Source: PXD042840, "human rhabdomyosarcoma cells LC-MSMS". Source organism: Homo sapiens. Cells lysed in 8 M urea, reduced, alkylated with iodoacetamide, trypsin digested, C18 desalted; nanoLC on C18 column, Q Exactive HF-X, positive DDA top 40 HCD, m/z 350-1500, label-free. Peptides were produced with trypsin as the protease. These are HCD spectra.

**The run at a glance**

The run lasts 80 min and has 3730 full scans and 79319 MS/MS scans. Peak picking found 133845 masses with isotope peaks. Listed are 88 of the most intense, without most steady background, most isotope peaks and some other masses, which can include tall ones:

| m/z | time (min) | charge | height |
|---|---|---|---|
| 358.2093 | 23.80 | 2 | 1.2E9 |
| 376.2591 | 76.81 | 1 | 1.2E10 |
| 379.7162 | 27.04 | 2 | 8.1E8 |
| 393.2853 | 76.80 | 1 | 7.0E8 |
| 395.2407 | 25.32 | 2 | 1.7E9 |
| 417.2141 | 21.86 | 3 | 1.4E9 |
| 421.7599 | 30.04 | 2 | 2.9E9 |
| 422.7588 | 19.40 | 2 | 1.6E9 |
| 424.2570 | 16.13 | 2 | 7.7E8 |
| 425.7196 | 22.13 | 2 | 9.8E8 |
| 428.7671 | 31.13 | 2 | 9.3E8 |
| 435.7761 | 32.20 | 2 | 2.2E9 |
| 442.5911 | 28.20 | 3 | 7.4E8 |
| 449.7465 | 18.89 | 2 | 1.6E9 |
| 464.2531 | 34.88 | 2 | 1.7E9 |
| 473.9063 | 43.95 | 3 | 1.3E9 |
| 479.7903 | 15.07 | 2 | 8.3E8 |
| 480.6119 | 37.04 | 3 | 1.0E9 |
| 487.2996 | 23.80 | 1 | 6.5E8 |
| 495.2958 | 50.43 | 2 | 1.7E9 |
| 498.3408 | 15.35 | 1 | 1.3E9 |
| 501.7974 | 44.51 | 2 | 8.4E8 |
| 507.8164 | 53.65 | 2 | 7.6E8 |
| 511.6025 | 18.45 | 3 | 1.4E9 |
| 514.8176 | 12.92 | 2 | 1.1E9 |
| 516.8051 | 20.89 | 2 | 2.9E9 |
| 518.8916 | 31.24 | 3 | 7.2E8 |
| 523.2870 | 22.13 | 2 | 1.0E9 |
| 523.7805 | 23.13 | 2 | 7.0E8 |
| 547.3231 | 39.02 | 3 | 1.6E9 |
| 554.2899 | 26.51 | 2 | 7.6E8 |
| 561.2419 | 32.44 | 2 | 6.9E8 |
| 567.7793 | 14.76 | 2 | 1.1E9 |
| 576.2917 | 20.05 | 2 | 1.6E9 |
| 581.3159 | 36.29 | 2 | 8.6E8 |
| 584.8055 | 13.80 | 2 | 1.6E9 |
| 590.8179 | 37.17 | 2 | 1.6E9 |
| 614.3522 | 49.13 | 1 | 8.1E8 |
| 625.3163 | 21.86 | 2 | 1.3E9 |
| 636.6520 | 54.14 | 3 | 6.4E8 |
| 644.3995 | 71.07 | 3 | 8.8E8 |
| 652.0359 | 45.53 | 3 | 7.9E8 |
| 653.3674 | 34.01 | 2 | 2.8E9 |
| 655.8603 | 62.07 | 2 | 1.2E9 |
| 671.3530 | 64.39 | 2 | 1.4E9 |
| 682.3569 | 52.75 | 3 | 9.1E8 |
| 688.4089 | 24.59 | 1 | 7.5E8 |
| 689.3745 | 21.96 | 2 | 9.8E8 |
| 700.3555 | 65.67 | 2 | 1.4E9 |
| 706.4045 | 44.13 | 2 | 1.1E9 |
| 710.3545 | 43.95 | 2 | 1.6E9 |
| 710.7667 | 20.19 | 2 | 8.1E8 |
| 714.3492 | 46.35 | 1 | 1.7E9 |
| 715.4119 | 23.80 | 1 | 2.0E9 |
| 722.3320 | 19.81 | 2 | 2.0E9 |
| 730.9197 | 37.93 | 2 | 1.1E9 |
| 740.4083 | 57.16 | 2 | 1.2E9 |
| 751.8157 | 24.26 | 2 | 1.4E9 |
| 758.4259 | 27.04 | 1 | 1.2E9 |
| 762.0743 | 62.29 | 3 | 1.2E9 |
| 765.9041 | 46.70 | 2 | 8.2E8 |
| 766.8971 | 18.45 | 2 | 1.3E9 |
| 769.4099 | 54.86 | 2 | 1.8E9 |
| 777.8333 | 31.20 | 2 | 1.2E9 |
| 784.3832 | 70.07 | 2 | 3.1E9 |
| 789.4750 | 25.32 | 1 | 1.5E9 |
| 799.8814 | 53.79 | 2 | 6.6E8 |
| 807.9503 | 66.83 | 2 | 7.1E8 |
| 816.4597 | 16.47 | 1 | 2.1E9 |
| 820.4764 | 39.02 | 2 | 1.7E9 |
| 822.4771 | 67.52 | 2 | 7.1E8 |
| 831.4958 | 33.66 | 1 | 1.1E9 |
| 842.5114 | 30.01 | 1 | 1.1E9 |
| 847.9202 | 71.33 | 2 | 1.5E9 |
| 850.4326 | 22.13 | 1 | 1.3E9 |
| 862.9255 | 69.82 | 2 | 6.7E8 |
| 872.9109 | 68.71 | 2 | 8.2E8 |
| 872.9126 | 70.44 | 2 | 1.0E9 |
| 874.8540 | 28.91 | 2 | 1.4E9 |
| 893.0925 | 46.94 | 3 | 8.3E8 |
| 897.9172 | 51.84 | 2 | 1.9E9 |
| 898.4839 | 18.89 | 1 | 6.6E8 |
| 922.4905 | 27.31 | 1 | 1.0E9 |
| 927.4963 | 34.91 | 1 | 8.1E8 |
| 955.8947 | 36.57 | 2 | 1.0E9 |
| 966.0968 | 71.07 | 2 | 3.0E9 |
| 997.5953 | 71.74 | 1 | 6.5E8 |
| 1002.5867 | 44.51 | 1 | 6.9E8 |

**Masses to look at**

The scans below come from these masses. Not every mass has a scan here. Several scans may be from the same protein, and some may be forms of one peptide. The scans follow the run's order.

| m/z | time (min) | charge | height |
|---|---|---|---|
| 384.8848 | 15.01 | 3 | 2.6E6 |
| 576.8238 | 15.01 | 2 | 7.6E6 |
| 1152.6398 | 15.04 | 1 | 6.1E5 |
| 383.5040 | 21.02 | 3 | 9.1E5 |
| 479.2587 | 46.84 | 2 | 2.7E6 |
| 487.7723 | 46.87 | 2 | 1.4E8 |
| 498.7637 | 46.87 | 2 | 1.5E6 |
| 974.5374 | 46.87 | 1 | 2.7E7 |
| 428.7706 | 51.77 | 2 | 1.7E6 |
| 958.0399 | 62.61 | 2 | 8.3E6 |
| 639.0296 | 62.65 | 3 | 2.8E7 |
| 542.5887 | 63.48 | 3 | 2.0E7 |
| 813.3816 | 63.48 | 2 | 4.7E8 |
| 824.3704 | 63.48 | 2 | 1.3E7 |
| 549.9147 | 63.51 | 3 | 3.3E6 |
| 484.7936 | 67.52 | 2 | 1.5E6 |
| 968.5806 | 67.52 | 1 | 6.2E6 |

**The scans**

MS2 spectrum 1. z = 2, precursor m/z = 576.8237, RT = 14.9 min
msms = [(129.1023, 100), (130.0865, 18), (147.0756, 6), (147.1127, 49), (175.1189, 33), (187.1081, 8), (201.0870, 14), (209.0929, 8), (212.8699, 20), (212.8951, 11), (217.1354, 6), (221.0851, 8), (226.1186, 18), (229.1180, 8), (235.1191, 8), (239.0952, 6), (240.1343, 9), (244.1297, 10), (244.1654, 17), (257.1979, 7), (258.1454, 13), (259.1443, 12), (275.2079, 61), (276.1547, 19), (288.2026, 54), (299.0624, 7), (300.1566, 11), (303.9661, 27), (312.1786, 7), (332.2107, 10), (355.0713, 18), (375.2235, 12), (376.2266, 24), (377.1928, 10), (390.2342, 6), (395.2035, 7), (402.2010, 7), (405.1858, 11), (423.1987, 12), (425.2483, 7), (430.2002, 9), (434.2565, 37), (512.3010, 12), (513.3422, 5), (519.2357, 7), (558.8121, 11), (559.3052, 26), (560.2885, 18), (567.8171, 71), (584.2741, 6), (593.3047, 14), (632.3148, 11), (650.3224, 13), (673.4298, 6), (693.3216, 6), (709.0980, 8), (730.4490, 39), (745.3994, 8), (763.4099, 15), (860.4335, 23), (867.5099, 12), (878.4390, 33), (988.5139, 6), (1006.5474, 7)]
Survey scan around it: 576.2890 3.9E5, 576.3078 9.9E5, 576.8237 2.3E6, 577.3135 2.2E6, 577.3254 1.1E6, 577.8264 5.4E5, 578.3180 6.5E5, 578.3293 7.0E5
Rank 1: EGVHGGLIN(+0.98)KK (prob. 99%)
Protein: Profilin-1 (PFN1, P07737)
Peaks accounted for:
129.1023	y1-H2O
130.0865	y1-NH3
147.1127	y1
229.1180	internal-IN(+0.98)
244.1297	internal-N(+0.98)K
257.1979	y2-H2O
258.1454	a3
275.2079	y2
390.2342	y3
395.2035	a4
405.1858	b4-H2O
423.1987	b4
434.2565	y8++
512.3010	y10++
519.2357	b6-H2O
567.8171	parent-H2O++
632.3148	b7-H2O
650.3224	b7
673.4298	y6
730.4490	y7
745.3994	b8-H2O
763.4099	b8
860.4335	b9-H2O
867.5099	y8
878.4390	b9
988.5139	b10-H2O

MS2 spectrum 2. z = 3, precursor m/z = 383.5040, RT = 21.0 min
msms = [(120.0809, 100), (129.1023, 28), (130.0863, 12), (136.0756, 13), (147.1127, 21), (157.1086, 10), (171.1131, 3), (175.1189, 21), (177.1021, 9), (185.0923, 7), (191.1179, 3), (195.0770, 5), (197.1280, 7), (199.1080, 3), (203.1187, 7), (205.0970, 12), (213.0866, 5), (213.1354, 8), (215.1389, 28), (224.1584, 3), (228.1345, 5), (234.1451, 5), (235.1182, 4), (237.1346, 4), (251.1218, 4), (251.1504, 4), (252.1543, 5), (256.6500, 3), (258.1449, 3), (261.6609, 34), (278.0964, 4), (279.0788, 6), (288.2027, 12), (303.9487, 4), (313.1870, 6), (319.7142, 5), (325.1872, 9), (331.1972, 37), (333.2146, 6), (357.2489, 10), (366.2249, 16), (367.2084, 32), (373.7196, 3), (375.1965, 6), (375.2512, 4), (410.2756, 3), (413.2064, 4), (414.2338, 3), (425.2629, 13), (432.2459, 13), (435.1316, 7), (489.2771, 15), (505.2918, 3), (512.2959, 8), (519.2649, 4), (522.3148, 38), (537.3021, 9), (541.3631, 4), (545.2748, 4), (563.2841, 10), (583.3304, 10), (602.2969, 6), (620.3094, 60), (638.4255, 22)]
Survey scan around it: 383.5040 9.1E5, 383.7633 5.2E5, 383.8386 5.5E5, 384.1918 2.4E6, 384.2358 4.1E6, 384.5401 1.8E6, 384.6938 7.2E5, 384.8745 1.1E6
Rank 1: C(+57.02)YE(-18.01)MASHLR (prob. 40%)
Protein: Profilin-1 (PFN1, P07737), if the peptide is right
Peaks accounted for:
136.0756	imm(Y)
157.1086	y1-H2O
175.1189	y1
213.1354	y3++
256.6500	y4++
288.2027	y2
413.2064	y7++
425.2629	y3
435.1316	b3
512.2959	y4
583.3304	y5

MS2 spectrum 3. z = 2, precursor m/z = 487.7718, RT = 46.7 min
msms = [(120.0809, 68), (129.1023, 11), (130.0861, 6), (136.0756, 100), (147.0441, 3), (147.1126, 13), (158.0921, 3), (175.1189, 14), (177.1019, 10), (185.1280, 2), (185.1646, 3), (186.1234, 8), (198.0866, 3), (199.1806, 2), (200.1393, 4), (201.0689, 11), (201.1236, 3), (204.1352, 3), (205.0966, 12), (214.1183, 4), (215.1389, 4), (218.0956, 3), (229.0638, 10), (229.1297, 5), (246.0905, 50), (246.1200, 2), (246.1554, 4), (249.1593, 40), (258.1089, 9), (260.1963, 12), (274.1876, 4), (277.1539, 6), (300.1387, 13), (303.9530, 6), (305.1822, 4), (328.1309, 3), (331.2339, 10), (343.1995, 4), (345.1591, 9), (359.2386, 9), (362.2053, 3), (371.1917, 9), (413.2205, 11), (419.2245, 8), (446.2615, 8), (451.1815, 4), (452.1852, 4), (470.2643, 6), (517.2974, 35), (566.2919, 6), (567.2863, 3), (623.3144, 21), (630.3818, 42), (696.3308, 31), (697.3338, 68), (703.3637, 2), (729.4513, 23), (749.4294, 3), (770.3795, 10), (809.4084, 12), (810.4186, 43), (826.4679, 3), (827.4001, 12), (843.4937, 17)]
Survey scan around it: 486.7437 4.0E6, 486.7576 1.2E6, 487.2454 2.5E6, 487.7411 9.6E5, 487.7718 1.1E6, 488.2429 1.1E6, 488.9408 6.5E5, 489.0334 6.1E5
Rank 1: MNVLADALK (prob. 99%)
Protein: Small ribosomal subunit protein uS8 (RPS15A, P62244)
Peaks accounted for:
129.1023	y1-H2O
130.0861	y1-NH3
147.1126	y1
185.1280	internal-LA
186.1234	internal-NV-CO
214.1183	internal-NV
218.0956	a2
229.0638	b2-NH3
246.0905	b2
258.1089	internal-ADA
260.1963	y2
328.1309	b3-NH3
331.2339	y3
345.1591	b3
371.1917	internal-LADA
446.2615	y4
517.2974	y5
630.3818	y6
697.3338	b7-H2O
729.4513	y7
810.4186	b8-H2O
826.4679	y8-NH3
843.4937	y8

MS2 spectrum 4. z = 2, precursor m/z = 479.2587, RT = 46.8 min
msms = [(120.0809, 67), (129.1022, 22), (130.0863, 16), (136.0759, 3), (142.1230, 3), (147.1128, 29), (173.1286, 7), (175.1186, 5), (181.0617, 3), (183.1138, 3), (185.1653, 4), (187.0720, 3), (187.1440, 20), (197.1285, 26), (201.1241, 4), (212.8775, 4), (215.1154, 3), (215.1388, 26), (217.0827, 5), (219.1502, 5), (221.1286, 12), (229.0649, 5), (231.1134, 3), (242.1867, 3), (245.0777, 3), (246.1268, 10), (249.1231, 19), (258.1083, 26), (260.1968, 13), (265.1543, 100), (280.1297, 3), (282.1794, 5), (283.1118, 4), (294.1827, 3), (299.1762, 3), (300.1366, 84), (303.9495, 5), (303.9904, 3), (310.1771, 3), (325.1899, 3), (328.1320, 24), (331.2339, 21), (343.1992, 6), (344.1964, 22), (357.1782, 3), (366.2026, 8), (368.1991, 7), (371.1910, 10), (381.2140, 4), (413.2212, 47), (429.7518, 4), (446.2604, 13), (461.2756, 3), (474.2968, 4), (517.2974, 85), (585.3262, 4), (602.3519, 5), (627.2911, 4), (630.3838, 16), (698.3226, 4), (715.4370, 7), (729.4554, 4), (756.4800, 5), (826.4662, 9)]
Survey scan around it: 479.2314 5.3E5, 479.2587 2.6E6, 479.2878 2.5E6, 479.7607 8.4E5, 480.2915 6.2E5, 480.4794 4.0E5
Compared with scan 3, the neutral mass is about 17.03 Da lighter. Recurring here: scan 3's y1, y2, y3, y4, y5, y6 and y7. Moved by the same mass: scan 3's b2 to 229.0649, b3 to 328.1320, y8 to 826.4662.
Rank 1: MN(-17.03)VLADALK (prob. 75%)
Protein: Small ribosomal subunit protein uS8 (RPS15A, P62244), if the peptide is right
Peaks accounted for:
129.1022	y1-H2O
130.0863	y1-NH3
147.1128	y1
229.0649	b2
242.1867	y2-H2O
258.1083	internal-ADA
260.1968	y2
300.1366	a3
310.1771	internal-N(-17.03)VL
328.1320	b3
331.2339	y3
371.1910	internal-LADA
381.2140	internal-N(-17.03)VLA
446.2604	y4
517.2974	y5
630.3838	y6
698.3226	b7
729.4554	y7
826.4662	y8

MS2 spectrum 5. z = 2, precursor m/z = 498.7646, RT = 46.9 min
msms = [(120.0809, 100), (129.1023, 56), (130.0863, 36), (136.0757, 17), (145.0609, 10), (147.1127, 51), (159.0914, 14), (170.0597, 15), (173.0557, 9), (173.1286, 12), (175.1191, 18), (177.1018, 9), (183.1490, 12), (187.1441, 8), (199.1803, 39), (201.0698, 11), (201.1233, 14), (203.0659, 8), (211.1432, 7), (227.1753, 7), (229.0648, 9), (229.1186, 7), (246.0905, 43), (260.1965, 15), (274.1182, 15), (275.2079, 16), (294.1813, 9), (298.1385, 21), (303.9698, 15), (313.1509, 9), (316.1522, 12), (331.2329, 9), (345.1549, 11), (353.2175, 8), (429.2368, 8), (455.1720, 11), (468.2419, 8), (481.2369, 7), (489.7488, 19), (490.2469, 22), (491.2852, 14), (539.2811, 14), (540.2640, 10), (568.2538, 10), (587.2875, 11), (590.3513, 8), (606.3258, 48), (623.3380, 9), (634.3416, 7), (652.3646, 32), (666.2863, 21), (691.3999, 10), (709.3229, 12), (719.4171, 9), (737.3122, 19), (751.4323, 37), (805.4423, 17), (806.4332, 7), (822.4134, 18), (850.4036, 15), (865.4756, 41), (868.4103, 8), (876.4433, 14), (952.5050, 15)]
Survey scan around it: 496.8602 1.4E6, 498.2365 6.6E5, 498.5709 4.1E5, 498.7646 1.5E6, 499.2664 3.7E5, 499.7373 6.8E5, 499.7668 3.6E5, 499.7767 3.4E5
Compared with scan 3, this peptide measures about 21.99 Da heavier. The peaks in common include that scan's b2, b3, y1, y2 and y3. Shifted by that mass: scan 3's y4 to 468.2419, y5 to 539.2811, y6 to 652.3646, y7 to 751.4323, y8 to 865.4756.
Rank 1: MNVLADALK and a sodium ion in place of a proton (+21.982 Da), position not fixed by the fragments (prob. 90%)
Protein: Small ribosomal subunit protein uS8 (RPS15A, P62244)
Peaks accounted for:
129.1023	y1-H2O
130.0863	y1-NH3
147.1127	y1
229.0648	b2-NH3
246.0905	b2
260.1965	y2
331.2329	y3
345.1549	b3
468.2419	y4
489.7488	parent-H2O++
490.2469	parent-NH3++
539.2811	y5
652.3646	y6
666.2863	b6
751.4323	y7
822.4134	a8
850.4036	b8
865.4756	y8

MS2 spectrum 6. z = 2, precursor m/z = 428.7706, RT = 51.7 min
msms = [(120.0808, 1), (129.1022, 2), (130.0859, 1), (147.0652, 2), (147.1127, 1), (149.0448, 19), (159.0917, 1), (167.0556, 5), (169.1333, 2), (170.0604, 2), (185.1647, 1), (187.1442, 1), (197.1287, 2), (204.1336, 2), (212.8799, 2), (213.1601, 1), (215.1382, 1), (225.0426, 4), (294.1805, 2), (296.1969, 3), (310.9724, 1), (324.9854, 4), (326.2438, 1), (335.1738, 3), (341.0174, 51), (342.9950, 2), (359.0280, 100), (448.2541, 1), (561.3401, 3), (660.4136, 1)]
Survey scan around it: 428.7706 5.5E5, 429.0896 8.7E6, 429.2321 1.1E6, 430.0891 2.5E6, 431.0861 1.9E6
Rank 1: T(-18.01)LVLLMGK (prob. 40%)
Protein: Profilin-1 (PFN1, P07737), if the peptide is right
Peaks accounted for:
129.1022	y1-H2O
130.0859	y1-NH3
147.1127	y1
169.1333	a2
197.1287	b2
204.1336	y2
296.1969	b3
335.1738	y3
448.2541	y4
561.3401	y5
660.4136	y6

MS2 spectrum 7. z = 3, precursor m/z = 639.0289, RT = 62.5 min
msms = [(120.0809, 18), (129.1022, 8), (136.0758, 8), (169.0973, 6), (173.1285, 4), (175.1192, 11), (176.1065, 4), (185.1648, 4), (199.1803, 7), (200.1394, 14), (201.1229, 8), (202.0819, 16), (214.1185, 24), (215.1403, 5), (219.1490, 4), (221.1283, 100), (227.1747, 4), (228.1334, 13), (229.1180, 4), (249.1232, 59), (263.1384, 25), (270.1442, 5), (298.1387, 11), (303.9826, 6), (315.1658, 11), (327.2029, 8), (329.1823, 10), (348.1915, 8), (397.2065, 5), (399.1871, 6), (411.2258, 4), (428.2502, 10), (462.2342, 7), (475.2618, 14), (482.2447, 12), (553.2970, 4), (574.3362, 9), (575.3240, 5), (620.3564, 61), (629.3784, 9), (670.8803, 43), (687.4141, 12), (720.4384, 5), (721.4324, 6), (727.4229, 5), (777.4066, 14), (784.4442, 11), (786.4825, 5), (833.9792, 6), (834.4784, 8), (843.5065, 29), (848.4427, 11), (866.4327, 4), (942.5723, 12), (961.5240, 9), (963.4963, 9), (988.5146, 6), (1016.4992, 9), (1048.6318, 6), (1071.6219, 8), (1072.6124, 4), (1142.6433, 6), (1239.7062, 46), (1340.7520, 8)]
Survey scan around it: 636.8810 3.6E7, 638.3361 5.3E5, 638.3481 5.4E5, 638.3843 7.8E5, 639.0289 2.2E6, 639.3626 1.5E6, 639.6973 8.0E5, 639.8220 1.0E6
Rank 1: TFVNITPAEVGVLVGKDR (prob. 99%)
Protein: Profilin-1 (PFN1, P07737)
Peaks accounted for:
120.0809	imm(F)
169.0973	internal-PA
175.1192	y1
200.1394	internal-NI-CO
201.1229	internal-EV-CO
214.1185	internal-VN
215.1403	internal-IT
221.1283	a2
228.1334	internal-NI
229.1180	internal-EV
249.1232	b2
270.1442	internal-TPA
298.1387	internal-PAE
327.2029	internal-VNI
329.1823	internal-NIT
348.1915	b3
397.2065	internal-PAEV
399.1871	internal-TPAE
428.2502	internal-VNIT
462.2342	b4
475.2618	y4
553.2970	internal-PAEVGV
574.3362	y5
575.3240	b5
620.3564	y12++
670.8803	y13++
687.4141	y6
727.4229	y14++
784.4442	y15++
786.4825	y7
833.9792	y16++
834.4784	y16++ iso1
843.5065	y8
942.5723	y9
1071.6219	y10
1142.6433	y11
1239.7062	y12
1340.7520	y13

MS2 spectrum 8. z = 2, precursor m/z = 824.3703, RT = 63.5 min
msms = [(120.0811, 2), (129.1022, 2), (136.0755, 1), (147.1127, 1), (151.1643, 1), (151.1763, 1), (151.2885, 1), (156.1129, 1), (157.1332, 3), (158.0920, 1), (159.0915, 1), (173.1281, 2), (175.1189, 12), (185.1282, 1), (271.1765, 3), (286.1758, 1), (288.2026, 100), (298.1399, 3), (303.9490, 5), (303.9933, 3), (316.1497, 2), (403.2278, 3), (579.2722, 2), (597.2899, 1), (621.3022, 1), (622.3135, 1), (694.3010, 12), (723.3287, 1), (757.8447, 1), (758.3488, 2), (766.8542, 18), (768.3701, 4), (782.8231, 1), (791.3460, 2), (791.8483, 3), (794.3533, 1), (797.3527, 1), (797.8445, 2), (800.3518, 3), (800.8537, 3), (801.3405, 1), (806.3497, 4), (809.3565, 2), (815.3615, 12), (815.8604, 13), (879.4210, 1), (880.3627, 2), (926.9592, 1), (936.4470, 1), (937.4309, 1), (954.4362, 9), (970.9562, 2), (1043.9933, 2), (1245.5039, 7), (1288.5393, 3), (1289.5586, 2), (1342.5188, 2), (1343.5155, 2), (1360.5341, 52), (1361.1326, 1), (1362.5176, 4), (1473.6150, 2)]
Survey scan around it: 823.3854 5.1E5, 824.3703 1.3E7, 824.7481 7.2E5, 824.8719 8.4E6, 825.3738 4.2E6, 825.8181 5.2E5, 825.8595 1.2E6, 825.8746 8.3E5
Rank 1: not identified

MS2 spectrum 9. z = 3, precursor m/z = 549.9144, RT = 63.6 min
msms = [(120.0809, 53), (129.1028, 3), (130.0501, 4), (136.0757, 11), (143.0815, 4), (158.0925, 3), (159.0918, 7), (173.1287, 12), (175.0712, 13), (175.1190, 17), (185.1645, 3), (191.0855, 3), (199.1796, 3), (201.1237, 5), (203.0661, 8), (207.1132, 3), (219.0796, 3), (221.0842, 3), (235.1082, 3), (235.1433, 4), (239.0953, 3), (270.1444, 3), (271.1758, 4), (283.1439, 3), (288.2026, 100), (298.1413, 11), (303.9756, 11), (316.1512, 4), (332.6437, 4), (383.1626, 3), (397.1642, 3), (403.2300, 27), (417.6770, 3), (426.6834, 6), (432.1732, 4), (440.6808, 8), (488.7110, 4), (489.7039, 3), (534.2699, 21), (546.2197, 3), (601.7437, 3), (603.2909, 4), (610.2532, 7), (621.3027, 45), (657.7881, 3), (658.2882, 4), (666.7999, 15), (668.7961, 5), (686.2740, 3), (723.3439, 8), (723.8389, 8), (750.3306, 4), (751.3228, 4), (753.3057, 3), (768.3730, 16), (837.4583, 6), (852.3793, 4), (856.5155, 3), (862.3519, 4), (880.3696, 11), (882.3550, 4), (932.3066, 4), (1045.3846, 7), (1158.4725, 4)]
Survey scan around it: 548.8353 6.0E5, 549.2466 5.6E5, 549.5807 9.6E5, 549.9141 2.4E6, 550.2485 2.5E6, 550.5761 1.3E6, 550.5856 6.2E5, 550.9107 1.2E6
Rank 1: DSLLQDGEFSMDLR with a sodium ion in place of a proton (+21.982 Da); the site is not settled (prob. 90%)
Protein: Profilin-1 (PFN1, P07737)
Peaks accounted for:
120.0809	imm(F)
158.0925	y1-NH3
173.1287	internal-SL-CO
175.0712	a2
175.1190	y1
191.0855	internal-SM-CO
201.1237	internal-SL
203.0661	b2
207.1132	internal-FS-CO
219.0796	internal-SM
235.1082	internal-FS
271.1758	y2-NH3
288.2026	y2
298.1413	b3-H2O
316.1512	b3
403.2300	y3
488.7110	y8++
534.2699	y4
546.2197	y9++
601.7437	y10-NH3++
603.2909	y5-H2O
610.2532	y10++
621.3027	y5
657.7881	y11-H2O++
658.2882	y11-NH3++
666.7999	y11++
723.3439	y12++
723.8389	y12++ iso1
768.3730	y6
862.3519	b8-H2O
880.3696	b8

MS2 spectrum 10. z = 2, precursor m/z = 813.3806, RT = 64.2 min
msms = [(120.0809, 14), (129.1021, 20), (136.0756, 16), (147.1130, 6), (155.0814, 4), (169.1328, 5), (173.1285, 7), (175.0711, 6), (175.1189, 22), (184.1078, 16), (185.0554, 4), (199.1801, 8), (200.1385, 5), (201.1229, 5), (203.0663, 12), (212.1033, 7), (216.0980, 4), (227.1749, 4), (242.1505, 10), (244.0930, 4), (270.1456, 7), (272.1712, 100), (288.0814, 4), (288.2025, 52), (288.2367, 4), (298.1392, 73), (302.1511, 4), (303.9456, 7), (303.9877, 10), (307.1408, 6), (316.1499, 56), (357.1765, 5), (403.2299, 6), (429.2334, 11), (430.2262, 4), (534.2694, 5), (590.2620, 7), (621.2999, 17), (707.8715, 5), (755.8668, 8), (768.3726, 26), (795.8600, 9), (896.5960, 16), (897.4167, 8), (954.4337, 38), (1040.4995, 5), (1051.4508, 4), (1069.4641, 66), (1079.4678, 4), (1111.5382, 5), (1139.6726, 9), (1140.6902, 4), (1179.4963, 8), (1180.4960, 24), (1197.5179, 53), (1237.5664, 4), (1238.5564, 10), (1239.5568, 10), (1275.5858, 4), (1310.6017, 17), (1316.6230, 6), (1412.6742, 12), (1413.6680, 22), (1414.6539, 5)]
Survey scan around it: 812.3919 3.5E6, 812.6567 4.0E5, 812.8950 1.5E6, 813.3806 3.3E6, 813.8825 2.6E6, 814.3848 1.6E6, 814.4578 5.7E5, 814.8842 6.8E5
Compared with scan 9, this peptide measures about 21.97 Da lighter. Recurring here: that scan's b2, b3, y1, y2, y3, y4, y5 and y6.
Rank 1: DSLLQDGEFSMDLR (prob. 99%)
Protein: Profilin-1 (PFN1, P07737)
Peaks accounted for:
120.0809	imm(F)
173.1285	internal-SL-CO
175.0711	a2
175.1189	y1
185.0554	b2-H2O
199.1801	internal-LL-CO
201.1229	internal-SL
203.0663	b2
216.0980	internal-QD-CO
227.1749	internal-LL
242.1505	internal-LQ
244.0930	internal-QD
288.2025	y2
298.1392	b3-H2O
316.1499	b3
357.1765	internal-LQD
403.2299	y3
429.2334	b4
534.2694	y4
590.2620	y10-H2O++
621.2999	y5
755.8668	y13++
768.3726	y6
897.4167	y7
954.4337	y8
1051.4508	y9-H2O
1069.4641	y9
1180.4960	y10-NH3
1197.5179	y10
1310.6017	y11

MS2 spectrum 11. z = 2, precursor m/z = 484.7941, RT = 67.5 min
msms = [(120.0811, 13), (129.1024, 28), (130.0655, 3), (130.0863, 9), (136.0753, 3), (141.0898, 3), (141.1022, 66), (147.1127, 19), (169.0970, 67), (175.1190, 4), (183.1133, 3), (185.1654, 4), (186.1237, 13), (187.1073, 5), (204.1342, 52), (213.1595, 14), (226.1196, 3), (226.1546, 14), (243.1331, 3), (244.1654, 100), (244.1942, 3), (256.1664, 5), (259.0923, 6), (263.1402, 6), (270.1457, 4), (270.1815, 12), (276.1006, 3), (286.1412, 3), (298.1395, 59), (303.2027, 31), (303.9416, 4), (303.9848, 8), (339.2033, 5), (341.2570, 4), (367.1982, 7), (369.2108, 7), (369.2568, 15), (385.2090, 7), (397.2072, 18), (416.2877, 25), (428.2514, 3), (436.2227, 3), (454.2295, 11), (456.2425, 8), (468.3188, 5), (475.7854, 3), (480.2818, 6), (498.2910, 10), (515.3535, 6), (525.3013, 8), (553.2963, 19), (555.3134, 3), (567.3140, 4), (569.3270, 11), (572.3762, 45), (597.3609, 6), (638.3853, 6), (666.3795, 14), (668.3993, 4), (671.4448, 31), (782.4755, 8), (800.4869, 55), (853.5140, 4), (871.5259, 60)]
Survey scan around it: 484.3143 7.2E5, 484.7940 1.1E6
Rank 1: PAEVGVLVGK (prob. 99%)
Protein: Profilin-1 (PFN1, P07737)
Peaks accounted for:
129.1024	y1-H2O
130.0863	y1-NH3
141.1022	a2
147.1127	y1
169.0970	b2
185.1654	internal-VL-CO
186.1237	y2-H2O
187.1073	y2-NH3
204.1342	y2
213.1595	internal-VL
256.1664	internal-VGV
270.1457	a3
270.1815	internal-GVL
286.1412	internal-EVG
298.1395	b3
303.2027	y3
369.2108	a4
385.2090	internal-EVGV
397.2072	b4
416.2877	y4
436.2227	b5-H2O
454.2295	b5
475.7854	parent-H2O++
515.3535	y5
525.3013	a6
553.2963	b6
572.3762	y6
638.3853	a7
666.3795	b7
671.4448	y7
782.4755	y8-H2O
800.4869	y8
853.5140	y9-H2O
871.5259	y9

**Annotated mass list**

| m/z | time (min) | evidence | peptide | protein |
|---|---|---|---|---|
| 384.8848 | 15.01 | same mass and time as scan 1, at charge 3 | EGVHGGLIN(+0.98)KK | PFN1 |
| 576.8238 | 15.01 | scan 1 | EGVHGGLIN(+0.98)KK | PFN1 |
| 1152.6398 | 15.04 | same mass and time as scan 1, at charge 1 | EGVHGGLIN(+0.98)KK | PFN1 |
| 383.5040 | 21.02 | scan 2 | C(+57.02)YE(-18.01)MASHLR (only a guess) | PFN1, if the peptide is right |
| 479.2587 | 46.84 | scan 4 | MN(-17.03)VLADALK (uncertain) | RPS15A, if the peptide is right |
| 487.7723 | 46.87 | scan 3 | MNVLADALK | RPS15A |
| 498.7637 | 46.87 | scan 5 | MNVLADALK with a sodium ion in place of a proton (+21.982 Da) (unlocalised) | RPS15A |
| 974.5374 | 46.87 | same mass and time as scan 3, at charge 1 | MNVLADALK | RPS15A |
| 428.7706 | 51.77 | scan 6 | T(-18.01)LVLLMGK (only a guess) | PFN1, if the peptide is right |
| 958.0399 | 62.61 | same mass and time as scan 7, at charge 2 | TFVNITPAEVGVLVGKDR | PFN1 |
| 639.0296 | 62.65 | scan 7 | TFVNITPAEVGVLVGKDR | PFN1 |
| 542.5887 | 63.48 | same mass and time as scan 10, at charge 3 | DSLLQDGEFSMDLR | PFN1 |
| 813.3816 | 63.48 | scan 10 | DSLLQDGEFSMDLR | PFN1 |
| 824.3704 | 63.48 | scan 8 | unknown | - |
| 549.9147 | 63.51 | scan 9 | DSLLQDGEFSMDLR with a sodium ion in place of a proton (+21.982 Da); the site is not settled | PFN1 |
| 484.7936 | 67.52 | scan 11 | PAEVGVLVGK | PFN1 |
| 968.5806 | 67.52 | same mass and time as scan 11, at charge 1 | PAEVGVLVGK | PFN1 |

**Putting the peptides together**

- Scans 1, 7, 9, 10 and 11: 4 peptides of Profilin-1 (PFN1, P07737). These scans cover residues 39-56, 76-89 and 117-127 of its 140 residues. Scans 2 and 6 may belong here too.